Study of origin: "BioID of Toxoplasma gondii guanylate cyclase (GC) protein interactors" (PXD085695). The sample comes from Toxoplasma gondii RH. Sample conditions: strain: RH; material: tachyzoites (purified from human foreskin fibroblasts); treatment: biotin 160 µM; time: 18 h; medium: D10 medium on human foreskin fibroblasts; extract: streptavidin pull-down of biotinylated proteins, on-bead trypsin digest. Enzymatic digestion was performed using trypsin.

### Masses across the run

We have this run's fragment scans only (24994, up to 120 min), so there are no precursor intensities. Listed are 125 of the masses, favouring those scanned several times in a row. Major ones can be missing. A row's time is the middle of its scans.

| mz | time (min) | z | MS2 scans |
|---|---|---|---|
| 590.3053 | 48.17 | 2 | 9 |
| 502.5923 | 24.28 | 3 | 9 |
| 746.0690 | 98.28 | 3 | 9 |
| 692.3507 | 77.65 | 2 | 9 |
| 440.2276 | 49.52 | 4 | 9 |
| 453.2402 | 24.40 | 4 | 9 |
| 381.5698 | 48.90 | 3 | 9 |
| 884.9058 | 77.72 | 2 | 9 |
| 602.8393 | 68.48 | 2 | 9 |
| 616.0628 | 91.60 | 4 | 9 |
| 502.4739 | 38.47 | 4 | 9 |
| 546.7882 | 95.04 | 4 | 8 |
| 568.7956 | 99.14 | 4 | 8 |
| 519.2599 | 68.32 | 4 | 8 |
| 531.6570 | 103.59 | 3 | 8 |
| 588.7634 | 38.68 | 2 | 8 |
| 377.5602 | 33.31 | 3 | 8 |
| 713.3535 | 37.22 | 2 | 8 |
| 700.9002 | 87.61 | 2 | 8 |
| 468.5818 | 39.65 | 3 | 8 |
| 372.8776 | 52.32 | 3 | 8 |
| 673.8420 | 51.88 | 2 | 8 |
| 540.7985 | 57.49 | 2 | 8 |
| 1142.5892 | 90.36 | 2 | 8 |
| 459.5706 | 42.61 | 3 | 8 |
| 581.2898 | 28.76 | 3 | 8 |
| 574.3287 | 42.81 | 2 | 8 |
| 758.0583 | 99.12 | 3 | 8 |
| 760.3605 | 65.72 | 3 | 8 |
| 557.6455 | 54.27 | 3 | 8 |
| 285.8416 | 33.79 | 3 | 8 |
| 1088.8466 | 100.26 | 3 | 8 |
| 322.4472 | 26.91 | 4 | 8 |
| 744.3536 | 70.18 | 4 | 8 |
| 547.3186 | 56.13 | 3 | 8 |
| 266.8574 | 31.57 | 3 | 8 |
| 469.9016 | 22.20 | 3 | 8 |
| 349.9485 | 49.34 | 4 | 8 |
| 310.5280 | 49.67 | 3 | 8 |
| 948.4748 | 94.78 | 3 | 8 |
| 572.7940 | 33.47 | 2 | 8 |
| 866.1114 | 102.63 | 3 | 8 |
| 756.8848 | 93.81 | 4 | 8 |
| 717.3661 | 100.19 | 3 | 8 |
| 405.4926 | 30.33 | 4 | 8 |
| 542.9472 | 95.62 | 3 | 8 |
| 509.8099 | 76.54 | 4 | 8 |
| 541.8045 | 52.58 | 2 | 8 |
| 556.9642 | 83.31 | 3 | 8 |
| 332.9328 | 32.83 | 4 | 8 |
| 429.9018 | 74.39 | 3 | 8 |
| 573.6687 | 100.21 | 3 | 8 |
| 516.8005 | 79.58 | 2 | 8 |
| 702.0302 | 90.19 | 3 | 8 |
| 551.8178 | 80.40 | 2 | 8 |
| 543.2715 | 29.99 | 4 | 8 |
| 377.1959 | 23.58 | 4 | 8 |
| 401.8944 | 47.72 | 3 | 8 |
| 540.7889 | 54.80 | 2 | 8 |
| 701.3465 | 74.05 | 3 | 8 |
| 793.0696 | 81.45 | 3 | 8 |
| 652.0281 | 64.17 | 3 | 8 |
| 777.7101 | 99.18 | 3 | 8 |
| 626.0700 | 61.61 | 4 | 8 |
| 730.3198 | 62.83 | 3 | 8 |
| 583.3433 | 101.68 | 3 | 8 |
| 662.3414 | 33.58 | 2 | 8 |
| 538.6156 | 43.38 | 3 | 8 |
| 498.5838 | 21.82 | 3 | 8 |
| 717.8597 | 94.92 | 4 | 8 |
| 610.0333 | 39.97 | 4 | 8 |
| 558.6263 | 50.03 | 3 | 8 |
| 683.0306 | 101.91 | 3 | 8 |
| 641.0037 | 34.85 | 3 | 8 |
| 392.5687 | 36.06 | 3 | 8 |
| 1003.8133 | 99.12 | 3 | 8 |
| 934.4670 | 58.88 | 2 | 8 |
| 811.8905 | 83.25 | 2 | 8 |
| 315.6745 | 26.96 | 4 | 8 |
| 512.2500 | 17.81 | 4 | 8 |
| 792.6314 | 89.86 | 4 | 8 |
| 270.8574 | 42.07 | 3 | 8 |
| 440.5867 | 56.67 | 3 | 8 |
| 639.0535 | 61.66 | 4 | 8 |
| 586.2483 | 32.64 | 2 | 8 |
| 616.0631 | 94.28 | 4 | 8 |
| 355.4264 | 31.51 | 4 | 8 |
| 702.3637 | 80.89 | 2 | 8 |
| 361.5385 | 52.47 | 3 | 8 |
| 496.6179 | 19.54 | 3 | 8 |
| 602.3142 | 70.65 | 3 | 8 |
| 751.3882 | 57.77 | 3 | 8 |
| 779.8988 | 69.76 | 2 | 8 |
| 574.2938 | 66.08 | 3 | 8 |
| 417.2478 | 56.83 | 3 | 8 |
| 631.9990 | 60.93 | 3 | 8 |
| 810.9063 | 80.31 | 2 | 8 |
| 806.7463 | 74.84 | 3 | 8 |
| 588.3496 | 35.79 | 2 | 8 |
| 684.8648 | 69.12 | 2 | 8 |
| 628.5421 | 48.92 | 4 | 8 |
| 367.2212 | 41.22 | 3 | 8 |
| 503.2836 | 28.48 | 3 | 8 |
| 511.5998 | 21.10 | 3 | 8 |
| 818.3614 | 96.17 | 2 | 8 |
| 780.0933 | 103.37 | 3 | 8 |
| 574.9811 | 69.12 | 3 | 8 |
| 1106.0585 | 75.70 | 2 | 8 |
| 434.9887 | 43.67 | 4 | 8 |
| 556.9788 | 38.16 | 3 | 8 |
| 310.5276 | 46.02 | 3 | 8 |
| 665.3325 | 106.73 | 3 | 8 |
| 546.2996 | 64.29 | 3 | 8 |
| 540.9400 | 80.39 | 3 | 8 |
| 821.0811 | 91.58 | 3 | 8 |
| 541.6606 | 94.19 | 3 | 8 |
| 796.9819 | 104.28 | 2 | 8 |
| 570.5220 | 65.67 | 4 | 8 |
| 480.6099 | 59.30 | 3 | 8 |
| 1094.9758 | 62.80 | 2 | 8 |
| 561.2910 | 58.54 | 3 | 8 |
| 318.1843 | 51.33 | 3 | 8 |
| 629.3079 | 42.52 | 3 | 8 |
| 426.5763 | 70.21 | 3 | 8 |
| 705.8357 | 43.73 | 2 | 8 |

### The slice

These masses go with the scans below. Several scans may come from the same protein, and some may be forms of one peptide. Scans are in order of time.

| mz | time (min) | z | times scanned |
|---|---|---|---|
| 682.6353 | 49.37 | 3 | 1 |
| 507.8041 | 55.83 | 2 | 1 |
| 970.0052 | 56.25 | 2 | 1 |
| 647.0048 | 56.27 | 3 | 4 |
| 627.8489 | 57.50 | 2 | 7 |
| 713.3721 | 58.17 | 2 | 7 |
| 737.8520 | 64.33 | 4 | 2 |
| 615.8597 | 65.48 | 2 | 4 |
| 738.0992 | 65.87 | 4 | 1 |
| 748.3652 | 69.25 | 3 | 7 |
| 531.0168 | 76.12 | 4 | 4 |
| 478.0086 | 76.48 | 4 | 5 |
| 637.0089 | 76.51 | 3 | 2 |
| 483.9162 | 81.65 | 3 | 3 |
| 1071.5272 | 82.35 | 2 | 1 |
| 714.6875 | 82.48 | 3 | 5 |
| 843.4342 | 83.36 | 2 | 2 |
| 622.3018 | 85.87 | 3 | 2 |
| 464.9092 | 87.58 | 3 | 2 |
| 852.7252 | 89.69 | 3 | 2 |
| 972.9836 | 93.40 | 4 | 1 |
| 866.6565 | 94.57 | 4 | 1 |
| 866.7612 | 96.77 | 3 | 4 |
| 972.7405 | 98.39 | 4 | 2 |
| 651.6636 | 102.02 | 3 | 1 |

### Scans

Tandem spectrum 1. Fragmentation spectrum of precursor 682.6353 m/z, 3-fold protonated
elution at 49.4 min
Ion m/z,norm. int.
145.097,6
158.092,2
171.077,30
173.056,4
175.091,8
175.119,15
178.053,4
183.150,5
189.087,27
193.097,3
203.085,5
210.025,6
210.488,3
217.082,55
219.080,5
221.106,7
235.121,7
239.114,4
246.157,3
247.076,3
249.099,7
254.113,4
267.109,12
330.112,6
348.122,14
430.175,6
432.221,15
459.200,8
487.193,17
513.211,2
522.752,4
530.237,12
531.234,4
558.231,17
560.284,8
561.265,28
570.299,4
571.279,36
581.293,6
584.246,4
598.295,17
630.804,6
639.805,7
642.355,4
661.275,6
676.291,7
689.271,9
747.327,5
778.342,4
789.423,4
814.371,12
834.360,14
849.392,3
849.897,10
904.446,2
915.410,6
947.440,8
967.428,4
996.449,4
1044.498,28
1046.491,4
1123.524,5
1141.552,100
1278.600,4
Marked peaks: 158.092 = y1-NH3, 175.091 = internal-MA-CO, 175.119 = y1, 189.087 = a2, 203.085 = internal-MA, 217.082 = b2, 219.080 = internal-DM-CO, 235.121 = internal-HP, 239.114 = internal-EH-CO, 247.076 = internal-DM, 249.099 = internal-EH-H2O, 267.109 = internal-EH, 330.112 = b3-H2O, 348.122 = b3, 430.175 = internal-YEH, 432.221 = y4, 487.193 = internal-GYEH, 522.752 = y10 2+, 561.265 = y5, 571.279 = y11 2+, 581.293 = internal-PPLSAD, 630.804 = y12-H2O 2+, 639.805 = y12 2+, 676.291 = y6, 747.327 = y7, 814.371 = y15 2+, 834.360 = y8, 849.897 = y16 2+, 915.410 = y17 2+, 947.440 = y9, 1044.498 = y10, 1141.552 = y11, 1278.600 = y12
Peptide: TDMAGYEHPPLSADEGAER
Estimated confidence: secure, 99%
Competing matches: nothing close
Protein: Carbonyl reductase 1 (TGVEG_290890, V4ZJB3)

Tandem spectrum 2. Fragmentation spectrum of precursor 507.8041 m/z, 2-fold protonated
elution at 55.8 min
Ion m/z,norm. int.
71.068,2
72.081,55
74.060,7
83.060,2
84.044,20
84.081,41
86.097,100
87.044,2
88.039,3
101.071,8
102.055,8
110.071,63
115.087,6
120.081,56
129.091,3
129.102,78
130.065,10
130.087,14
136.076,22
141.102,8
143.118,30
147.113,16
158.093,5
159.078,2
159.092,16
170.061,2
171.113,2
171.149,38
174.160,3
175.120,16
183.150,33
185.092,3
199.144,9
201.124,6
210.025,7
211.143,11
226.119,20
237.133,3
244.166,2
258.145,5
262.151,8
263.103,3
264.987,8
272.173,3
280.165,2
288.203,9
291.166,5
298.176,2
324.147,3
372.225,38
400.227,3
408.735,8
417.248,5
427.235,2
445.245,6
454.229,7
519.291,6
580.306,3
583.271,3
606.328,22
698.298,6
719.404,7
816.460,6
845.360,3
Marked peaks: 72.081 = V immonium, 84.044 = Q-NH3 immonium, 84.081 = K-NH3 immonium, 86.097 = L/I immonium, 101.071 = Q immonium, 120.081 = F immonium, 129.102 = y1-H2O, 130.087 = y1-NH3, 147.113 = y1, 171.149 = a2, 183.150 = internal-PL-CO, 199.144 = b2, 201.124 = internal-LS, 211.143 = internal-PL, 226.119 = internal-PQ, 258.145 = y2-NH3, 280.165 = internal-PLS-H2O, 298.176 = internal-PLS, 372.225 = y3, 400.227 = y7-NH3 2+, 408.735 = y7 2+, 445.245 = internal-PLSF, 519.291 = y4, 606.328 = y5, 719.404 = y6, 816.460 = y7
Peptide: VVPLSFPQK
Estimated confidence: secure, 99%
Competing matches: nothing close
Protein: Carbonyl reductase 1 (TGVEG_290890, V4ZJB3)

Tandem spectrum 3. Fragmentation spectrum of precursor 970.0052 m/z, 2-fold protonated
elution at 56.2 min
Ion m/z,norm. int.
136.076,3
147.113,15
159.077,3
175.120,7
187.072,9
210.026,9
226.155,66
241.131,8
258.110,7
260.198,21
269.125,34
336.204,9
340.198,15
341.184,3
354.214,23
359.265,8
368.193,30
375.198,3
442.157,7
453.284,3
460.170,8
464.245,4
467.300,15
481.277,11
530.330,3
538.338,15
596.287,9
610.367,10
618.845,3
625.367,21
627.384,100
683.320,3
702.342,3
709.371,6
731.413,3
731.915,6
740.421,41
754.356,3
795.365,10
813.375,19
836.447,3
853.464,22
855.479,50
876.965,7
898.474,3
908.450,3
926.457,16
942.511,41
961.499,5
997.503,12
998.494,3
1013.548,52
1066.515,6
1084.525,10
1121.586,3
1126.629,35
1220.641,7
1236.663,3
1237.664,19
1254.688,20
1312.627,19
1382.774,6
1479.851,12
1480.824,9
Marked peaks: 147.113 = y1, 159.077 = a2, 187.072 = b2, 226.155 = internal-PK, 258.110 = b3, 260.198 = y2, 269.125 = internal-PGN, 341.184 = internal-DPK, 354.214 = internal-PKQ, 359.265 = y3, 368.193 = internal-PGNV, 442.157 = b5-H2O, 460.170 = b5, 467.300 = internal-PKQI, 481.277 = internal-PGNVL, 530.330 = y5, 538.338 = internal-PKQIA, 596.287 = internal-PMPGNV, 610.367 = y6-NH3, 618.845 = y12-H2O 2+, 625.367 = internal-PKQIAS, 627.384 = y6, 731.413 = y14-H2O 2+, 731.915 = y14-NH3 2+, 740.421 = y14 2+, 795.365 = b8-H2O, 813.375 = b8, 855.479 = y8, 876.965 = y17 2+, 908.450 = b9-H2O, 926.457 = b9, 942.511 = y9, 961.499 = precursor-NH3 2+, 997.503 = b10, 1013.548 = y10, 1066.515 = b11-H2O, 1084.525 = b11, 1126.629 = y11, 1236.663 = y12-H2O, 1237.664 = y12-NH3, 1254.688 = y12, 1312.627 = b13, 1382.774 = y13, 1479.851 = y14
Peptide: ADASDPKQIASPMPGNVLK
Estimated confidence: secure, 99%
Competing matches: nothing close
Protein: pyruvate carboxylase (TGRH88_026910, A0A7J6K8Z0)

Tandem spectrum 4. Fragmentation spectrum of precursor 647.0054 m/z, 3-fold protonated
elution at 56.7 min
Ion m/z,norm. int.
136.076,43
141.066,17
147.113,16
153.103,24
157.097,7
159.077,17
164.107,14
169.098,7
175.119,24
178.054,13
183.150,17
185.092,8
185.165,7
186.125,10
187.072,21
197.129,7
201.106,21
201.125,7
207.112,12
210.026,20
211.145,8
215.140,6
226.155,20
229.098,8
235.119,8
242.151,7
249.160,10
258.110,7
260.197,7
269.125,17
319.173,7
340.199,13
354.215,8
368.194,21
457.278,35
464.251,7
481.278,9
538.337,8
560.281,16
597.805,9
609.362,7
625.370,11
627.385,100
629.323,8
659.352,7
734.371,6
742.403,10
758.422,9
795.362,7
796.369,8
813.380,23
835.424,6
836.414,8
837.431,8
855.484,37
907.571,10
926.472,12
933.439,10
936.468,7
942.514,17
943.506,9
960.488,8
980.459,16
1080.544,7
Same neutral mass as scan 3, at another charge and at about the same time. The peaks in common include that scan's b3, b8, b9, y1, y2, y6, y8 and y9.
Marked peaks: 147.113 = y1, 159.077 = a2, 187.072 = b2, 258.110 = b3, 260.197 = y2, 269.125 = internal-PGN, 354.215 = internal-PKQ, 368.194 = internal-PGNV, 481.278 = internal-PGNVL, 538.337 = internal-PKQIA, 625.370 = internal-PKQIAS, 627.385 = y6, 758.422 = y7, 795.362 = b8-H2O, 813.380 = b8, 855.484 = y8, 926.472 = b9, 942.514 = y9, 980.459 = b10-NH3
Peptide: ADASDPKQIASPMPGNVLK
Estimated confidence: secure, 99%
Competing matches: nothing close
Protein: pyruvate carboxylase (TGRH88_026910, A0A7J6K8Z0)

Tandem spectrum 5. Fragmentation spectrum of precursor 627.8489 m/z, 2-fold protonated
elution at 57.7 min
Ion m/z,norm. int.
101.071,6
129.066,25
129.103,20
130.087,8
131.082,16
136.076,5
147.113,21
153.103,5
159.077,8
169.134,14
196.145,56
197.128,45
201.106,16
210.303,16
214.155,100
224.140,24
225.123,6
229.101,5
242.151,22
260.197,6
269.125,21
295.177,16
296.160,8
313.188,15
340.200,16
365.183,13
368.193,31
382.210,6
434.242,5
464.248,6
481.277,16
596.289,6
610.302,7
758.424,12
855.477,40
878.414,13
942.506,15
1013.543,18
Compared with scan 4, this peptide measures about 684.31 Da lighter. Recurring here: that scan's y1, y2, y7, y8 and y9.
Marked peaks: 101.071 = a1, 129.103 = y1-H2O, 130.087 = y1-NH3, 131.082 = internal-AS-CO, 147.113 = y1, 159.077 = internal-AS, 201.106 = internal-PM-CO, 214.155 = a2, 224.140 = b2-H2O, 225.123 = b2-NH3, 229.101 = internal-PM, 242.151 = b2, 260.197 = y2, 269.125 = internal-PGN, 295.177 = b3-H2O, 296.160 = b3-NH3, 313.188 = b3, 368.193 = internal-PGNV, 382.210 = b4-H2O, 481.277 = internal-PGNVL, 596.289 = internal-PMPGNV, 610.302 = b6-H2O, 758.424 = y7, 855.477 = y8, 878.414 = b9-H2O, 942.506 = y9, 1013.543 = y10
Peptide: QIASPMPGNVLK
Estimated confidence: secure, 99%
Competing matches: nothing close
Protein: pyruvate carboxylase (TGRH88_026910, A0A7J6K8Z0)

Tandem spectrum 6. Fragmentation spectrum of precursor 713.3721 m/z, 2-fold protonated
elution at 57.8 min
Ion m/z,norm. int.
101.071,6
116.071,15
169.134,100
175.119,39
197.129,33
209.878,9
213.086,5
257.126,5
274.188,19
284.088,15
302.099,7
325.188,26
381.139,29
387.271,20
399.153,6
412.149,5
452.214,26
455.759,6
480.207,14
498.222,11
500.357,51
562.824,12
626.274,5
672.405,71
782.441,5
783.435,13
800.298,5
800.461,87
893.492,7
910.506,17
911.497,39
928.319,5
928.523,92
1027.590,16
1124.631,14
Marked peaks: 101.071 = Q immonium, 169.134 = internal-PV-CO, 175.119 = y1, 197.129 = internal-PV, 213.086 = internal-DP, 257.126 = internal-QQ, 274.188 = y2, 284.088 = b3-H2O, 302.099 = b3, 325.188 = internal-PVQ, 381.139 = b4-H2O, 387.271 = y3, 399.153 = b4, 455.759 = y8-H2O 2+, 480.207 = b5-H2O, 498.222 = b5, 500.357 = y4, 562.824 = y10 2+, 626.274 = b6, 672.405 = y6, 783.435 = y7-NH3, 800.461 = y7, 910.506 = y8-H2O, 911.497 = y8-NH3, 928.523 = y8, 1027.590 = y9, 1124.631 = y10
Peptide: EGDPVQQGDLLVR
Estimated confidence: secure, 99%
Competing matches: nothing close
Protein: pyruvate carboxylase (TGRH88_026910, A0A7J6K8Z0)

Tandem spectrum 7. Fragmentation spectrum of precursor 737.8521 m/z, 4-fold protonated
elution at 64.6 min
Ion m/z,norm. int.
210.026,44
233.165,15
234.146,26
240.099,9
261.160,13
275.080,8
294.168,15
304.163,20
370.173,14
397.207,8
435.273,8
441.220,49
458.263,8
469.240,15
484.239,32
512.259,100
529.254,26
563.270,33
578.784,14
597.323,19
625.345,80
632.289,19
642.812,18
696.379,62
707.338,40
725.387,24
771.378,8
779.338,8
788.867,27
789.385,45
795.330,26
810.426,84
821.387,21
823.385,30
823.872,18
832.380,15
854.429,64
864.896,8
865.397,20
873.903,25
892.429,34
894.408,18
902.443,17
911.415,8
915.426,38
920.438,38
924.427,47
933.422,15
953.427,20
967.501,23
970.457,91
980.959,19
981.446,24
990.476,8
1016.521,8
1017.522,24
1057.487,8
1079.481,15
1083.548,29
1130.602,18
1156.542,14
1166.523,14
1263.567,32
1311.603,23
Marked peaks: 275.080 = internal-C[+57.0215]N, 294.168 = b2, 304.163 = y2, 397.207 = y7-NH3 2+, 441.220 = y3, 512.259 = y4, 529.254 = b10 2+, 563.270 = b5, 578.784 = b11 2+, 625.345 = y5, 632.289 = b6-H2O, 642.812 = b12 2+, 696.379 = y6, 707.338 = b13 2+, 788.867 = b14 2+, 810.426 = y7, 823.385 = b15-H2O 2+, 823.872 = b15-NH3 2+, 832.380 = b15 2+, 873.903 = b16-H2O 2+, 920.438 = b9, 924.427 = b17-H2O 2+, 933.422 = b17 2+, 953.427 = y8-NH3, 970.457 = y8, 980.959 = b18-H2O 2+, 1057.487 = b10, 1083.548 = y9
Peptide: HRGPDSNGVHVQEYSTTLC[+57.0215]NALAHER
Estimated confidence: secure, 99%
Competing matches: nothing close
Protein: asparagine synthase (glutamine-hydrolyzing) (TGVEG_253430, B9PWN3)

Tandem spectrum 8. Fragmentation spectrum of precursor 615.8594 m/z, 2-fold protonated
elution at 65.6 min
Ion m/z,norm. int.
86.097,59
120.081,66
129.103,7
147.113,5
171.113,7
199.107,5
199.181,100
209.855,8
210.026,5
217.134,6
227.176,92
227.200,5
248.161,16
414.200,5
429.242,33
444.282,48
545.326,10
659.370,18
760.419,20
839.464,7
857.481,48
Marked peaks: 86.097 = L/I immonium, 120.081 = F immonium, 129.103 = y1-H2O, 147.113 = y1, 171.113 = internal-PT-CO, 199.107 = internal-PT, 199.181 = a2, 227.176 = b2, 248.161 = y2, 414.200 = internal-PTNT, 429.242 = y8 2+, 444.282 = y4, 545.326 = y5, 659.370 = y6, 760.419 = y7, 839.464 = y8-H2O, 857.481 = y8
Peptide: LLFPTNTPVTK
Estimated confidence: secure, 99%
Competing matches: nothing close
Protein: asparagine synthase (glutamine-hydrolyzing) (TGVEG_253430, B9PWN3)

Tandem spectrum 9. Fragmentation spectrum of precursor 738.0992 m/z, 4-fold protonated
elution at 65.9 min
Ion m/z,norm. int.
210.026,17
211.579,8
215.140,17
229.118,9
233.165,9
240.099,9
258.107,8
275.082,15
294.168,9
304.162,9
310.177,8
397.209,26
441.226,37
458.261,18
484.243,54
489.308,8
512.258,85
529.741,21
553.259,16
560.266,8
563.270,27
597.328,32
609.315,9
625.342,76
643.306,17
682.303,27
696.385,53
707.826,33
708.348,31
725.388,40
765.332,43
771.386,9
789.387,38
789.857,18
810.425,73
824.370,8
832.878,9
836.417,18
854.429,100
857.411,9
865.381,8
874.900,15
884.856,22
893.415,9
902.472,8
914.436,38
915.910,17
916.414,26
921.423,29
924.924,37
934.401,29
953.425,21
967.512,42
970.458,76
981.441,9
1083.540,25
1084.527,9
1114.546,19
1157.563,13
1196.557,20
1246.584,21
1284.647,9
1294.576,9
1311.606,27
Compared with scan 7, this peptide measures about 0.99 Da heavier. The peaks in common include scan 7's y2, y3, y4, y5, y6, y7, y8 and y9. Shifted by that mass, divided by the ion's charge: that scan's b9 to 921.423, b10 2+ to 529.741, b12 2+ to 643.306, b13 2+ to 707.826, b15 2+ to 832.878.
Marked peaks: 215.140 = internal-TL, 240.099 = internal-QE-H2O, 258.107 = internal-QE, 275.082 = internal-C[+57.0215]N, 294.168 = b2, 304.162 = y2, 397.209 = y7-NH3 2+, 441.226 = y3, 512.258 = y4, 529.741 = b10 2+, 563.270 = b5, 625.342 = y5, 643.306 = b12 2+, 696.385 = y6, 707.826 = b13 2+, 765.332 = b7, 810.425 = y7, 824.370 = b15-NH3 2+, 832.878 = b15 2+, 874.900 = b16-NH3 2+, 921.423 = b9, 924.924 = b17-H2O 2+, 953.425 = y8-NH3, 970.458 = y8, 1083.540 = y9, 1084.527 = y19-NH3 2+, 1157.563 = b11, 1246.584 = b23-NH3 2+
Peptide: HRGPDSN[+0.9840]GVHVQEYSTTLC[+57.0215]NALAHER
Estimated confidence: secure, 98%
Competing matches: nothing close
Protein: asparagine synthase (glutamine-hydrolyzing) (TGVEG_253430, B9PWN3)

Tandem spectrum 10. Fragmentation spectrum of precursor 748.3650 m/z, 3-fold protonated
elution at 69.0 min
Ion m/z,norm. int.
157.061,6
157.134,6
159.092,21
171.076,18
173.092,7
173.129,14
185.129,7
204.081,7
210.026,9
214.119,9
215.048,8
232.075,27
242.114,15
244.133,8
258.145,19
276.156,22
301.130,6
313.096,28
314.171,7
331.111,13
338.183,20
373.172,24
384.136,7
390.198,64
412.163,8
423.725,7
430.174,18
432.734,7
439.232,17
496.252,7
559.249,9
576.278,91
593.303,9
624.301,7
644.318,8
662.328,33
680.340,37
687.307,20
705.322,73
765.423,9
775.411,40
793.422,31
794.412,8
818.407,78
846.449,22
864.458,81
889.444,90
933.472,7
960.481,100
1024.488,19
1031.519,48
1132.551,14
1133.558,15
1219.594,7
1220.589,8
Marked peaks: 157.134 = internal-IA-CO, 159.092 = W immonium, 173.092 = internal-TA, 173.129 = a2, 185.129 = internal-IA, 204.081 = internal-AC[+57.0215]-CO, 214.119 = internal-AAA, 232.075 = internal-AC[+57.0215], 242.114 = internal-GPS, 258.145 = y2-H2O, 276.156 = y2, 301.130 = internal-WN, 314.171 = internal-ALE, 338.183 = b3, 373.172 = y3-NH3, 390.198 = y3, 412.163 = internal-EWN-H2O, 423.725 = b9-H2O 2+, 430.174 = internal-EWN, 432.734 = b9 2+, 439.232 = b4, 496.252 = b5, 559.249 = y4-NH3, 576.278 = y4, 593.303 = b6, 662.328 = b7-H2O, 680.340 = b7, 687.307 = y5-H2O, 705.322 = y5, 765.423 = a8, 775.411 = b8-H2O, 793.422 = b8, 818.407 = y6, 846.449 = b9-H2O, 864.458 = b9, 889.444 = y7, 960.481 = y8, 1024.488 = b10, 1031.519 = y9, 1219.594 = y11, 1220.589 = y11 13C
Peptide: TVHTGPSIAC[+57.0215]STAAALEWNEK
Estimated confidence: secure, 99%
Competing matches: nothing close
Protein: asparagine synthase (glutamine-hydrolyzing) (TGVEG_253430, B9PWN3)

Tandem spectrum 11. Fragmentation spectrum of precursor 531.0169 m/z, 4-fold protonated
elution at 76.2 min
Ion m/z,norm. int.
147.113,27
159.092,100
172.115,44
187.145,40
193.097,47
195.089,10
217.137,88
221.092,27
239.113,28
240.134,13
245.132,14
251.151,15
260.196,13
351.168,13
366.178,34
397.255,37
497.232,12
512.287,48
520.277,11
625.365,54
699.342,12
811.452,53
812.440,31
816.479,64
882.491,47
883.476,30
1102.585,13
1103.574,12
Marked peaks: 147.113 = y1, 159.092 = W immonium, 193.097 = internal-GY-CO, 221.092 = internal-GY, 240.134 = b2-NH3, 251.151 = internal-HL, 260.196 = y2, 366.178 = b6-NH3 2+, 397.255 = y3, 497.232 = b4-NH3, 512.287 = y4, 625.365 = y5, 811.452 = y6, 882.491 = y7, 1102.585 = y9
Peptide: QKEQFSDGVGYAWIDHLK
Estimated confidence: probable, 90%
Competing matches: nothing close
Protein: asparagine synthase (glutamine-hydrolyzing) (TGVEG_253430, B9PWN3)

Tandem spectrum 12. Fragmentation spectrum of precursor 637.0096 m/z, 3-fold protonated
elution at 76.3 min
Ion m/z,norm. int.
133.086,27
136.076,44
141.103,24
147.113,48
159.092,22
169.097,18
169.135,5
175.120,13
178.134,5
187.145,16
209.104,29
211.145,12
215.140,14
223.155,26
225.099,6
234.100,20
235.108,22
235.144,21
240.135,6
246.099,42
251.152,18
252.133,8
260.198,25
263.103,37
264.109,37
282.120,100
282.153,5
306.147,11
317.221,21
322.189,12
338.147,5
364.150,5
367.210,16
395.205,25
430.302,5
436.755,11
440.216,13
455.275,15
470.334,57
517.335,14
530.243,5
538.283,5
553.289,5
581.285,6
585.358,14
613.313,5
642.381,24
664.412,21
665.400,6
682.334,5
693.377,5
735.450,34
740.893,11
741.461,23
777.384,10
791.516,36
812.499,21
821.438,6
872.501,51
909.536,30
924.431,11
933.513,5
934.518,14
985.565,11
Marked peaks: 147.113 = y1, 159.092 = W immonium, 260.198 = y2, 264.109 = b3-H2O, 282.120 = b3, 306.147 = internal-AFS, 317.221 = y3, 322.189 = internal-IHA, 367.210 = a4, 395.205 = b4, 430.302 = y4, 436.755 = y8 2+, 517.335 = y5, 553.289 = a5, 581.285 = b5, 664.412 = y6, 682.334 = b6, 735.450 = y7, 872.501 = y8, 924.431 = b8
Peptide: GSHIWTNQIHAFSIGLK
Estimated confidence: secure, 99%
Competing matches: nothing close
Protein: asparagine synthase (glutamine-hydrolyzing) (TGVEG_253430, B9PWN3)

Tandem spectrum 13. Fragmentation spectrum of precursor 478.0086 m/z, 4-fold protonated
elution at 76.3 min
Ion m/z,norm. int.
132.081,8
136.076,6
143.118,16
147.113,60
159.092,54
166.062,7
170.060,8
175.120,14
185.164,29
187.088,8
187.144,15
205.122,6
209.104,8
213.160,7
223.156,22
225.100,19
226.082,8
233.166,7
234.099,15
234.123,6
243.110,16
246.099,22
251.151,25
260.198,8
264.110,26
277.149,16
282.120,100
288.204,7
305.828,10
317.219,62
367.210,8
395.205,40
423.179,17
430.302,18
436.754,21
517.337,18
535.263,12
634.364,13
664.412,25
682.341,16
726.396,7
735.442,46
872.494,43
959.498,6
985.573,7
The same neutral mass as scan 12, in a different charge state and at about the same time. Recurring here: scan 12's y1, y2, y3, y4, y5, y7, y8 and y8 2+.
Marked peaks: 147.113 = y1, 159.092 = W immonium, 209.104 = internal-HA, 223.156 = internal-HI-CO, 225.100 = internal-SH, 243.110 = internal-NQ, 251.151 = internal-HI, 260.198 = y2, 264.110 = b3-H2O, 282.120 = b3, 317.219 = y3, 367.210 = a4, 395.205 = b4, 430.302 = y4, 436.754 = y8 2+, 517.337 = y5, 735.442 = y7, 872.494 = y8
Peptide: GSHIWTNQIHAFSIGLK
Estimated confidence: secure, 99%
Competing matches: nothing close
Protein: asparagine synthase (glutamine-hydrolyzing) (TGVEG_253430, B9PWN3)

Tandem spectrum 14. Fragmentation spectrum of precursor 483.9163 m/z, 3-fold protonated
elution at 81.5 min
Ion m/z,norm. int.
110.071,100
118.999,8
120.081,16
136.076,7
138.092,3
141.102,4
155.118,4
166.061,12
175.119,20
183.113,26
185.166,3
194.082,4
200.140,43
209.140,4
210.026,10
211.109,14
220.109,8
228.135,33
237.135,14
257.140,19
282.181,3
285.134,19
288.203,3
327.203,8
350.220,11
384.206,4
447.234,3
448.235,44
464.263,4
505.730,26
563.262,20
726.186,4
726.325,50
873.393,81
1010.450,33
Marked peaks: 110.071 = H immonium, 120.081 = F immonium, 136.076 = Y immonium, 175.119 = y1, 200.140 = a2, 209.140 = internal-VH-CO, 211.109 = b2-NH3, 228.135 = b2, 237.135 = internal-VH, 257.140 = internal-HF-CO, 285.134 = internal-HF, 288.203 = y2, 327.203 = internal-NLV, 350.220 = internal-LVH, 384.206 = internal-VHF, 448.235 = y3, 464.263 = internal-NLVH, 505.730 = y7 2+, 563.262 = y4, 726.325 = y5, 873.393 = y6, 1010.450 = y7
Peptide: LNLVHFYDC[+57.0215]LR
Estimated confidence: secure, 99%
Competing matches: nothing close
Protein: asparagine synthase (glutamine-hydrolyzing) (TGVEG_253430, B9PWN3)

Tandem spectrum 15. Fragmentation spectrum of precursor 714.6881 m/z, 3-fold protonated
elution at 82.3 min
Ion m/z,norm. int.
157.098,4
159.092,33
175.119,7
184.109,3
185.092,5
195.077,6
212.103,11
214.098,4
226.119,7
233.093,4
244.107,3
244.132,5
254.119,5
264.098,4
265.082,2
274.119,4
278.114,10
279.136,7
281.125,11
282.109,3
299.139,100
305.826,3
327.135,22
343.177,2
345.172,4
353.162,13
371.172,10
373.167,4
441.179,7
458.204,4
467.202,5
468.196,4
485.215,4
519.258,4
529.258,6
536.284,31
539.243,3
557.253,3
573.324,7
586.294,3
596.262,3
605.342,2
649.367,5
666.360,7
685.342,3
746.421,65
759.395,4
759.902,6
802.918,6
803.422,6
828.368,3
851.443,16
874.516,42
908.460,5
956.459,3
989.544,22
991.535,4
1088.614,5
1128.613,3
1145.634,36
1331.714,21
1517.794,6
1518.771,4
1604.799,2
Marked peaks: 157.098 = internal-GV, 159.092 = W immonium, 175.119 = y1, 184.109 = internal-NP-CO, 185.092 = internal-PS, 212.103 = internal-NP, 244.107 = internal-WG, 244.132 = internal-DK, 274.119 = internal-SW, 278.114 = internal-YN, 299.139 = a2, 327.135 = b2, 343.177 = internal-WGV, 345.172 = internal-WW-CO, 353.162 = internal-PSW-H2O, 371.172 = internal-PSW, 373.167 = internal-WW, 441.179 = b3, 458.204 = internal-WGVD, 485.215 = internal-NPSW, 519.258 = y4-NH3, 529.258 = internal-WWGV, 536.284 = y4, 557.253 = internal-PSWW, 573.324 = y10 2+, 649.367 = y5, 666.360 = y11 2+, 746.421 = y6, 759.395 = y12 2+, 759.902 = y12 2+ 13C, 802.918 = y13 2+, 803.422 = y13 2+ 13C, 851.443 = y14 2+, 874.516 = y7, 908.460 = y15 2+, 989.544 = y8, 1088.614 = y9, 1128.613 = y10-NH3, 1145.634 = y10, 1331.714 = y11, 1517.794 = y12
Peptide: YYNPSWWGVDKPLPTYR
Estimated confidence: secure, 99%
Competing matches: nothing close
Protein: asparagine synthase (glutamine-hydrolyzing) (TGVEG_253430, B9PWN3)

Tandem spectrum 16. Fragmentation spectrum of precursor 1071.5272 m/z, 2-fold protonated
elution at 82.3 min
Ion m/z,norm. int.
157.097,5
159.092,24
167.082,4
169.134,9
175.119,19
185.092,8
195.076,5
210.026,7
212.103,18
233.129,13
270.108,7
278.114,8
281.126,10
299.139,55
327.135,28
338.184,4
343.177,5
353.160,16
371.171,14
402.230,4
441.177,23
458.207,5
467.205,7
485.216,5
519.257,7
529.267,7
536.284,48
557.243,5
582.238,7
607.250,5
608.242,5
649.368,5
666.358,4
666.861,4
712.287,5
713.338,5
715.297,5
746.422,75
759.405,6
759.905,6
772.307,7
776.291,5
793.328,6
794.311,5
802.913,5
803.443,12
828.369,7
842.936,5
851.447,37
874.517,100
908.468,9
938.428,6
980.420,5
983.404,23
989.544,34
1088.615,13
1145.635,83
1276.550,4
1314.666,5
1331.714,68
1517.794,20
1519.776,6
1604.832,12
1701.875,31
The same neutral mass as scan 15, in a different charge state and at about the same time. Shared peaks include that scan's y10, y11, y11 2+, y12, y12 2+, y13 2+, y14 2+ and y15 2+.
Marked peaks: 157.097 = internal-GV, 159.092 = W immonium, 167.082 = internal-PS-H2O, 175.119 = y1, 185.092 = internal-PS, 212.103 = internal-NP, 278.114 = internal-YN, 299.139 = a2, 327.135 = b2, 338.184 = y2, 343.177 = internal-WGV, 353.160 = internal-PSW-H2O, 371.171 = internal-PSW, 441.177 = b3, 458.207 = internal-WGVD, 485.216 = internal-NPSW, 519.257 = y4-NH3, 536.284 = y4, 607.250 = b5-H2O, 608.242 = b5-NH3, 649.368 = y5, 666.358 = y11 2+, 666.861 = y11 2+ 13C, 713.338 = internal-PSWWGV, 746.422 = y6, 759.405 = y12 2+, 759.905 = y12 2+ 13C, 793.328 = b6-H2O, 794.311 = b6-NH3, 802.913 = y13 2+, 842.936 = y14-NH3 2+, 851.447 = y14 2+, 874.517 = y7, 908.468 = y15 2+, 989.544 = y8, 1088.615 = y9, 1145.635 = y10, 1331.714 = y11, 1517.794 = y12, 1604.832 = y13, 1701.875 = y14
Peptide: YYNPSWWGVDKPLPTYR
Estimated confidence: secure, 99%
Competing matches: nothing close
Protein: asparagine synthase (glutamine-hydrolyzing) (TGVEG_253430, B9PWN3)

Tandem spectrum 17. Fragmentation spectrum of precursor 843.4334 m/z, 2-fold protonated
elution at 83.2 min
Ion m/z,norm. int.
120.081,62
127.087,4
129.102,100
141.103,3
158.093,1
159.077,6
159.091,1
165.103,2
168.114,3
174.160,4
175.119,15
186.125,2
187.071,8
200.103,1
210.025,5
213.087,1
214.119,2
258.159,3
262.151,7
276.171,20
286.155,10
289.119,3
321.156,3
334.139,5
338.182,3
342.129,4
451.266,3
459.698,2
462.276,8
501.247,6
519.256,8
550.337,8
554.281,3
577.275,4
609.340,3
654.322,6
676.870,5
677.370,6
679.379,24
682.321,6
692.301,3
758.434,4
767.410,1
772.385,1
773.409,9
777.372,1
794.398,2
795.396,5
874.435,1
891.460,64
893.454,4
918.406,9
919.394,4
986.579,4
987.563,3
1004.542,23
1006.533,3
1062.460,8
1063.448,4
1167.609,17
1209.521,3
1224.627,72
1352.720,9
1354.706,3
Marked peaks: 120.081 = F immonium, 158.093 = y1-NH3, 159.077 = a2, 175.119 = y1, 186.125 = internal-KG, 187.071 = b2, 213.087 = internal-PD, 276.171 = internal-FK, 321.156 = y2-NH3, 334.139 = b3, 338.182 = y2, 342.129 = internal-PDE, 451.266 = y3, 501.247 = b5-H2O, 519.256 = b5, 550.337 = y4, 554.281 = internal-PDEVL, 654.322 = a6, 676.870 = y11 2+, 677.370 = y11 2+ 13C, 679.379 = y5, 682.321 = b6, 777.372 = y6-NH3, 794.398 = y6, 891.460 = y7, 1004.542 = y8, 1167.609 = y9, 1224.627 = y10, 1352.720 = y11
Peptide: DAFKGYLPDEVLYR
Estimated confidence: secure, 99%
Competing matches: nothing close
Protein: asparagine synthase (glutamine-hydrolyzing) (TGVEG_253430, B9PWN3)

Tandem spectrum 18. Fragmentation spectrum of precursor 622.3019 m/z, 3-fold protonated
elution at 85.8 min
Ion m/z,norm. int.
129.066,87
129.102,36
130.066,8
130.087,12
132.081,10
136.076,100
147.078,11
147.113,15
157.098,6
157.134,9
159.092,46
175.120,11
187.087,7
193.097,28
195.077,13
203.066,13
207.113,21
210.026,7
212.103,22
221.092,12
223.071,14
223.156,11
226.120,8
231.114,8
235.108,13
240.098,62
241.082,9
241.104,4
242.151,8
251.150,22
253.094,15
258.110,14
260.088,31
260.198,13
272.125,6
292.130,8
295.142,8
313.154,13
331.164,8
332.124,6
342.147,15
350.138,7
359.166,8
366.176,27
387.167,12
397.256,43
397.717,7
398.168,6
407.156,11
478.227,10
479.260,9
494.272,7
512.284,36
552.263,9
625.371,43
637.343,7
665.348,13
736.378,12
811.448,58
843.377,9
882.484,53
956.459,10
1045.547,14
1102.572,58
Against scan 11, this peptide measures about 256.15 Da lighter. The peaks in common include scan 11's y1, y2, y3, y4, y5, y6, y7 and y9.
Marked peaks: 129.102 = y1-H2O, 130.087 = y1-NH3, 136.076 = Y immonium, 147.113 = y1, 157.098 = internal-GV, 159.092 = W immonium, 193.097 = internal-GY-CO, 203.066 = internal-SD, 207.113 = internal-FS-CO, 221.092 = internal-GY, 223.156 = internal-HL-CO, 235.108 = internal-FS, 240.098 = b2-H2O, 241.082 = b2-NH3, 251.150 = internal-HL, 253.094 = internal-DH, 258.110 = b2, 260.088 = internal-SDG, 260.198 = y2, 272.125 = internal-DGV, 292.130 = internal-GYA, 332.124 = internal-FSD-H2O, 350.138 = internal-FSD, 366.176 = internal-IDH, 387.167 = b3-H2O, 397.256 = y3, 397.717 = y6-NH3 2+, 407.156 = internal-FSDG, 479.260 = internal-IDHL, 494.272 = y4-H2O, 512.284 = y4, 625.371 = y5, 811.448 = y6, 882.484 = y7, 1045.547 = y8, 1102.572 = y9
Peptide: EQFSDGVGYAWIDHLK
Estimated confidence: secure, 99%
Competing matches: nothing close
Protein: asparagine synthase (glutamine-hydrolyzing) (TGVEG_253430, B9PWN3)

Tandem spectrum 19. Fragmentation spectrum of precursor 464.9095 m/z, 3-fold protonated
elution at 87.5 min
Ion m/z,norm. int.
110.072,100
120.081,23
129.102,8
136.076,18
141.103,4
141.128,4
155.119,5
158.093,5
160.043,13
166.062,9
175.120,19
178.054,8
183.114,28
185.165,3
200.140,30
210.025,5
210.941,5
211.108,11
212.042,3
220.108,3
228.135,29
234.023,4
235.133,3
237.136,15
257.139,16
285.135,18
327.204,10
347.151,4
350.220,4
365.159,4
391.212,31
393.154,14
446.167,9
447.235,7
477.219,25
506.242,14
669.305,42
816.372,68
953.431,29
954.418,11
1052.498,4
Compared with scan 14, the neutral mass is about 57.02 Da lighter. The peaks in common include that scan's b2 and y1. Shifted by that mass: that scan's y3 to 391.212, y4 to 506.242, y5 to 669.305, y6 to 816.372, y7 to 953.431.
Marked peaks: 110.072 = H immonium, 120.081 = F immonium, 136.076 = Y immonium, 158.093 = y1-NH3, 175.120 = y1, 200.140 = a2, 211.108 = b2-NH3, 228.135 = b2, 237.136 = internal-VH, 257.139 = internal-HF-CO, 285.135 = internal-HF, 327.204 = internal-NLV, 350.220 = internal-LVH, 391.212 = y3, 477.219 = y7 2+, 506.242 = y4, 669.305 = y5, 816.372 = y6, 953.431 = y7, 1052.498 = y8
Peptide: LNLVHFYDCLR
Estimated confidence: secure, 99%
Competing matches: nothing close
Protein: asparagine synthase (glutamine-hydrolyzing) (TGVEG_253430, B9PWN3)

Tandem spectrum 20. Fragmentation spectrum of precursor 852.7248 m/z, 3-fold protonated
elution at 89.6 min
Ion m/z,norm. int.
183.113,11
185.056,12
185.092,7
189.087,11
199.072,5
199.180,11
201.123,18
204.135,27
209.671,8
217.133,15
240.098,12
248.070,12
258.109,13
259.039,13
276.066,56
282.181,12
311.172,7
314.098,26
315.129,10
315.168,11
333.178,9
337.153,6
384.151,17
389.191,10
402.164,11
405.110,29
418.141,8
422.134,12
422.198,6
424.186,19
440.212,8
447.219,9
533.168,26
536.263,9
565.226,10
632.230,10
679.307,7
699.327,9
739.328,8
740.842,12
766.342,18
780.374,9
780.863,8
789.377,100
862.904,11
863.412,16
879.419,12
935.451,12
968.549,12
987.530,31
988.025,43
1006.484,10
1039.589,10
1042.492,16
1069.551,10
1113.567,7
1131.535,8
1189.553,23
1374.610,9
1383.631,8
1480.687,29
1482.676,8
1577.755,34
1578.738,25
Marked peaks: 183.113 = internal-VT-H2O, 189.087 = internal-ST, 201.123 = internal-VT, 204.135 = y2, 240.098 = internal-EQ-H2O, 248.070 = a2, 258.109 = internal-EQ, 276.066 = b2, 315.168 = y3-H2O, 333.178 = y3, 389.191 = internal-PPGH, 405.110 = b3, 418.141 = internal-C[+57.0215]EQ, 440.212 = y8 2+, 447.219 = y4, 533.168 = b4, 536.263 = internal-PPGHF, 632.230 = b5, 679.307 = y6, 699.327 = internal-PPGHFY, 740.842 = y13 2+, 766.342 = y7, 780.374 = y14-H2O 2+, 780.863 = y14-NH3 2+, 789.377 = y14 2+, 862.904 = y15 2+, 863.412 = y15 2+ 13C, 879.419 = y8, 1042.492 = y9, 1189.553 = y10, 1383.631 = y12, 1480.687 = y13, 1577.755 = y14
Peptide: DC[+57.0215]EQVTVFPPGHFYLSTMNEGK
Estimated confidence: secure, 99%
Competing matches: nothing close
Protein: asparagine synthase (glutamine-hydrolyzing) (TGVEG_253430, B9PWN3)

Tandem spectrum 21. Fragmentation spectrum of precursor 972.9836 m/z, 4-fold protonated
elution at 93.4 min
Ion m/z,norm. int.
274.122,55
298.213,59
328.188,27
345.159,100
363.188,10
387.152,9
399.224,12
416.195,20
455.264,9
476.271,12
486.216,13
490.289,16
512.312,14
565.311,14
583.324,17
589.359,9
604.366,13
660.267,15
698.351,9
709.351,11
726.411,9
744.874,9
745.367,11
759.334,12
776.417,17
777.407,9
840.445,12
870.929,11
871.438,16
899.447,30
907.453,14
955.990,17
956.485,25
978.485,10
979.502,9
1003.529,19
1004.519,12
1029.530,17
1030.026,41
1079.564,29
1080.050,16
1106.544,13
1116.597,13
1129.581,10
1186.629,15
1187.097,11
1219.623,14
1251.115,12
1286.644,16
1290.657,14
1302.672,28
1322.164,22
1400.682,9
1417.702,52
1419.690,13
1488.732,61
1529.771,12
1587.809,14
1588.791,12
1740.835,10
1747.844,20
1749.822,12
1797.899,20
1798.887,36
Marked peaks: 298.213 = b3, 328.188 = internal-IVD, 399.224 = internal-AIVD, 455.264 = internal-PATGK, 490.289 = y4, 512.312 = b5, 583.324 = internal-PATGKQ, 589.359 = y5, 709.351 = y12 2+, 726.411 = y6, 744.874 = y13 2+, 840.445 = y7, 1003.529 = y8, 1116.597 = y9, 1302.672 = y11, 1400.682 = y12-NH3, 1417.702 = y12, 1488.732 = y13, 1587.809 = y14, 1747.844 = y15
Peptide: LAIVDPATGKQPLC[+57.0215]DASGTFVC[+57.0215]VAN[+0.9840]GEIYNHVELTK
Estimated confidence: probable, 90%
Competing matches: nothing close
Protein: asparagine synthase (glutamine-hydrolyzing) (TGVEG_253430, B9PWN3)

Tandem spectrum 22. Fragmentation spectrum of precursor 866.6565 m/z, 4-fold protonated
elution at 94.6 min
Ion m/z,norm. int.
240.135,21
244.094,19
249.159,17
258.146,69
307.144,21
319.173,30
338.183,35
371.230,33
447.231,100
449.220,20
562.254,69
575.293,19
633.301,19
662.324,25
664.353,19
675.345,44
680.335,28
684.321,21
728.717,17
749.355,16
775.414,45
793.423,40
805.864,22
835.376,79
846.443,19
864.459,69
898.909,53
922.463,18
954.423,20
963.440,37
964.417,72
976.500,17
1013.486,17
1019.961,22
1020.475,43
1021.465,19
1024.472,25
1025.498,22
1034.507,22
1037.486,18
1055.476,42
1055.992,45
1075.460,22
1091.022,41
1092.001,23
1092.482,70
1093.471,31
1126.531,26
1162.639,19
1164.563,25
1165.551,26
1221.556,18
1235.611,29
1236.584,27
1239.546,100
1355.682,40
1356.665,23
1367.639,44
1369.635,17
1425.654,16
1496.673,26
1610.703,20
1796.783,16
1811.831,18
Compared with scan 10, this peptide measures about 1220.52 Da heavier. Shared peaks include scan 10's b3, b7, b8, b9 and b10. Shifted by that mass: that scan's y2 to 1496.673 (y12 here), y3 to 1610.703 (y13 here), y4 to 1796.783 (y14 here).
Marked peaks: 240.135 = internal-EK-H2O, 244.094 = internal-NE, 258.146 = internal-EK, 319.173 = y3, 338.183 = b3, 447.231 = y4, 562.254 = y5, 575.293 = b6-H2O, 633.301 = b13-H2O 2+, 662.324 = b7-H2O, 675.345 = y6, 680.335 = b7, 684.321 = y11 2+, 775.414 = b8-H2O, 793.423 = b8, 805.864 = y13 2+, 835.376 = y7, 846.443 = b9-H2O, 864.459 = b9, 898.909 = y14 2+, 954.423 = y15-H2O 2+, 963.440 = y15 2+, 964.417 = y8, 1019.961 = y16 2+, 1024.472 = b10, 1055.476 = y17 2+, 1075.460 = y9-NH3, 1091.022 = y18 2+, 1092.482 = y9, 1126.531 = y19 2+, 1239.546 = y10, 1367.639 = y11, 1425.654 = b15, 1496.673 = y12, 1610.703 = y13, 1796.783 = y14
Peptide: TVHTGPSIAC[+57.0215]STAAALEWNEKFQEC[+57.0215]IDQSGR
Estimated confidence: secure, 99%
Competing matches: nothing close
Protein: asparagine synthase (glutamine-hydrolyzing) (TGVEG_253430, B9PWN3)

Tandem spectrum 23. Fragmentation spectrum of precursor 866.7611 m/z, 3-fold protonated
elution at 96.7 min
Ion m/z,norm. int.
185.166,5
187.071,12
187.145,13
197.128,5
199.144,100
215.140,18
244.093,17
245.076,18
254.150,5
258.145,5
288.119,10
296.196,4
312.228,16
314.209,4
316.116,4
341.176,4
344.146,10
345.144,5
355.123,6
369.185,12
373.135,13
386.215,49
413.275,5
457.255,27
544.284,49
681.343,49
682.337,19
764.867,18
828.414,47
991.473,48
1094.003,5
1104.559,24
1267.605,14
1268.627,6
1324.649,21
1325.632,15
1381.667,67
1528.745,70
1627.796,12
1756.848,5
Marked peaks: 187.071 = internal-GE, 187.145 = internal-LT-CO, 197.128 = internal-LT-H2O, 199.144 = b2, 215.140 = internal-LT, 244.093 = internal-GEG, 245.076 = internal-DE, 288.119 = internal-TGE, 296.196 = internal-VLT-H2O, 312.228 = b3, 314.209 = internal-VLT, 316.116 = internal-ADE, 341.176 = y6 2+, 344.146 = internal-DEV, 369.185 = y3-NH3, 373.135 = internal-EGAD, 386.215 = y3, 413.275 = b4, 457.255 = y4, 544.284 = y5, 681.343 = y6, 682.337 = y12-H2O 2+, 764.867 = y13 2+, 828.414 = y7, 991.473 = y8, 1104.559 = y9, 1267.605 = y10, 1324.649 = y11, 1381.667 = y12, 1528.745 = y13, 1627.796 = y14, 1756.848 = y15
Peptide: VVLTGEGADEVFGGYLYFHSAPNR
Estimated confidence: secure, 99%
Competing matches: nothing close
Protein: asparagine synthase (glutamine-hydrolyzing) (TGVEG_253430, B9PWN3)

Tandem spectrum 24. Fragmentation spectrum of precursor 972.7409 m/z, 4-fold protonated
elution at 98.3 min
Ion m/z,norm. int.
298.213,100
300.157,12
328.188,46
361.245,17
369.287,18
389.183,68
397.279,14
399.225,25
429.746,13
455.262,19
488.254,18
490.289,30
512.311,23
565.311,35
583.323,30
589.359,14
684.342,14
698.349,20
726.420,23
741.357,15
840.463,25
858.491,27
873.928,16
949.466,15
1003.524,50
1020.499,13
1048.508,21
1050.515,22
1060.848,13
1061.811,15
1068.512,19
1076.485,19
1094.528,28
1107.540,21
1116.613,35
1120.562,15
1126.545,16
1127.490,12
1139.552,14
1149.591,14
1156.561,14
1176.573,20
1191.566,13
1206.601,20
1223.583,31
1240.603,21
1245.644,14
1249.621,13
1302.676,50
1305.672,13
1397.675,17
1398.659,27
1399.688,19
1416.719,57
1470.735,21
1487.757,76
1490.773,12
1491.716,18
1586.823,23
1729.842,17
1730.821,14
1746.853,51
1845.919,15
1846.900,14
Compared with scan 21, the neutral mass is about 0.97 Da lighter. Recurring here: scan 21's b5, y4, y5, y6, y7, y8, y9 and y11. Moved by the same mass: scan 21's y12 to 1416.719, y13 to 1487.757, y14 to 1586.823, y15 to 1746.853.
Marked peaks: 298.213 = b3, 300.157 = internal-GEI, 328.188 = internal-IVD, 361.245 = y3, 369.287 = a4, 397.279 = b4, 399.225 = internal-AIVD, 455.262 = internal-PATGK, 490.289 = y4, 512.311 = b5, 583.323 = internal-PATGKQ, 589.359 = y5, 726.420 = y6, 840.463 = y7, 873.928 = y15 2+, 1003.524 = y8, 1116.613 = y9, 1176.573 = b33 3+, 1245.644 = y10, 1302.676 = y11, 1397.675 = y25 2+, 1399.688 = y12-NH3, 1416.719 = y12, 1470.735 = y13-NH3, 1487.757 = y13, 1586.823 = y14, 1729.842 = y15-NH3, 1746.853 = y15, 1845.919 = y16
Peptide: LAIVDPATGKQPLC[+57.0215]DASGTFVC[+57.0215]VANGEIYNHVELTK
Estimated confidence: secure, 99%
Competing matches: nothing close
Protein: asparagine synthase (glutamine-hydrolyzing) (TGVEG_253430, B9PWN3)

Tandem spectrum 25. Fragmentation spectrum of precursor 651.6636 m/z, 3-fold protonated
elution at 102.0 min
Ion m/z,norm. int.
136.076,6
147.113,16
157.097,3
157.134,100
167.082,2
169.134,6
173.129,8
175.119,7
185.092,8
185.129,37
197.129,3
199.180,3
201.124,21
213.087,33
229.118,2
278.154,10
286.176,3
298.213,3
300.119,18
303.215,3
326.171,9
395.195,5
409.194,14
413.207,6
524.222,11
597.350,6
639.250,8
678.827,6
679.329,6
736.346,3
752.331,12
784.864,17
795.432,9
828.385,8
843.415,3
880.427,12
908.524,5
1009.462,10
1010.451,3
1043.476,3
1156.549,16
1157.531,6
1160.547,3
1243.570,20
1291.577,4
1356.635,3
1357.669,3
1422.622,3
Marked peaks: 147.113 = y1, 157.097 = internal-SP-CO, 157.134 = a2, 167.082 = internal-SP-H2O, 173.129 = internal-LS-CO, 185.092 = internal-SP, 185.129 = b2, 201.124 = internal-LS, 213.087 = internal-PD, 229.118 = internal-DL, 278.154 = y2, 298.213 = b3, 300.119 = internal-SPD, 326.171 = internal-PDL, 409.194 = y3, 524.222 = y4, 639.250 = y5, 678.827 = y11 2+, 679.329 = y11 2+ 13C, 736.346 = y12 2+, 752.331 = y6, 784.864 = y13 2+, 828.385 = y14 2+, 880.427 = y7, 1009.462 = y8, 1156.549 = y9, 1243.570 = y10, 1356.635 = y11
Peptide: AILSPDLSFEKLDDMMK
Estimated confidence: secure, 99%
Competing matches: nothing close
Protein: Carbonyl reductase 1 (TGVEG_290890, V4ZJB3)

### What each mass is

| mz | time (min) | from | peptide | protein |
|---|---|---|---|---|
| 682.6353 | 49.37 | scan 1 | TDMAGYEHPPLSADEGAER | Carbonyl reductase 1 (V4ZJB3) |
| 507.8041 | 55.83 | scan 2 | VVPLSFPQK | Carbonyl reductase 1 (V4ZJB3) |
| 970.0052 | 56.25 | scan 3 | ADASDPKQIASPMPGNVLK | pyruvate carboxylase (A0A7J6K8Z0) |
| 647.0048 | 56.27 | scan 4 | ADASDPKQIASPMPGNVLK | pyruvate carboxylase (A0A7J6K8Z0) |
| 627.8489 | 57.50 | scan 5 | QIASPMPGNVLK | pyruvate carboxylase (A0A7J6K8Z0) |
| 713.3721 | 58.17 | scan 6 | EGDPVQQGDLLVR | pyruvate carboxylase (A0A7J6K8Z0) |
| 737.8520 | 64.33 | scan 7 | HRGPDSNGVHVQEYSTTLC[+57.0215]NALAHER | asparagine synthase (glutamine-hydrolyzing) (B9PWN3) |
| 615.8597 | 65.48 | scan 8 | LLFPTNTPVTK | asparagine synthase (glutamine-hydrolyzing) (B9PWN3) |
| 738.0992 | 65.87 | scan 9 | HRGPDSN[+0.9840]GVHVQEYSTTLC[+57.0215]NALAHER | asparagine synthase (glutamine-hydrolyzing) (B9PWN3) |
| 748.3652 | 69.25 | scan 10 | TVHTGPSIAC[+57.0215]STAAALEWNEK | asparagine synthase (glutamine-hydrolyzing) (B9PWN3) |
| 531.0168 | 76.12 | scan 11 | QKEQFSDGVGYAWIDHLK | asparagine synthase (glutamine-hydrolyzing) (B9PWN3) |
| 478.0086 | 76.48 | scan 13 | GSHIWTNQIHAFSIGLK | asparagine synthase (glutamine-hydrolyzing) (B9PWN3) |
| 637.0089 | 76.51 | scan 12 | GSHIWTNQIHAFSIGLK | asparagine synthase (glutamine-hydrolyzing) (B9PWN3) |
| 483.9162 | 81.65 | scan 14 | LNLVHFYDC[+57.0215]LR | asparagine synthase (glutamine-hydrolyzing) (B9PWN3) |
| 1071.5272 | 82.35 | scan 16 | YYNPSWWGVDKPLPTYR | asparagine synthase (glutamine-hydrolyzing) (B9PWN3) |
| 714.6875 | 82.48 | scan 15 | YYNPSWWGVDKPLPTYR | asparagine synthase (glutamine-hydrolyzing) (B9PWN3) |
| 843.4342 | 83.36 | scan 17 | DAFKGYLPDEVLYR | asparagine synthase (glutamine-hydrolyzing) (B9PWN3) |
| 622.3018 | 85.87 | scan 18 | EQFSDGVGYAWIDHLK | asparagine synthase (glutamine-hydrolyzing) (B9PWN3) |
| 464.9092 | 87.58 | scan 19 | LNLVHFYDCLR | asparagine synthase (glutamine-hydrolyzing) (B9PWN3) |
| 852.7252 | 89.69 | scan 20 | DC[+57.0215]EQVTVFPPGHFYLSTMNEGK | asparagine synthase (glutamine-hydrolyzing) (B9PWN3) |
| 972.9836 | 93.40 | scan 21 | LAIVDPATGKQPLC[+57.0215]DASGTFVC[+57.0215]VAN[+0.9840]GEIYNHVELTK | asparagine synthase (glutamine-hydrolyzing) (B9PWN3) |
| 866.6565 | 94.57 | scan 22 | TVHTGPSIAC[+57.0215]STAAALEWNEKFQEC[+57.0215]IDQSGR | asparagine synthase (glutamine-hydrolyzing) (B9PWN3) |
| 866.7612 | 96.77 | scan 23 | VVLTGEGADEVFGGYLYFHSAPNR | asparagine synthase (glutamine-hydrolyzing) (B9PWN3) |
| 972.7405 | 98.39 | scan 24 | LAIVDPATGKQPLC[+57.0215]DASGTFVC[+57.0215]VANGEIYNHVELTK | asparagine synthase (glutamine-hydrolyzing) (B9PWN3) |
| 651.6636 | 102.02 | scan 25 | AILSPDLSFEKLDDMMK | Carbonyl reductase 1 (V4ZJB3) |

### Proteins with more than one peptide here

- Scans 1, 2 and 25: 3 peptides of Carbonyl reductase 1 (TGVEG_290890, V4ZJB3). These scans cover residues 266-282, 346-364 and 386-394 of its 411 residues.
- Scans 3, 4, 5 and 6: 3 peptides of pyruvate carboxylase (TGRH88_026910, A0A7J6K8Z0). These scans cover residues 1317-1335 and 1377-1389 of its 1391 residues.
- Scans 7, 8, 9, 10, 11, 12, 13, 14, 15, 16, 17, 18, 19, 20, 21, 22, 23 and 24: 13 peptides of asparagine synthase (glutamine-hydrolyzing) (TGVEG_253430, B9PWN3). These scans cover residues 48-109, 194-215, 221-237, 291-307, 375-398, 409-419, 466-497, 514-524 and 545-575 of its 588 residues.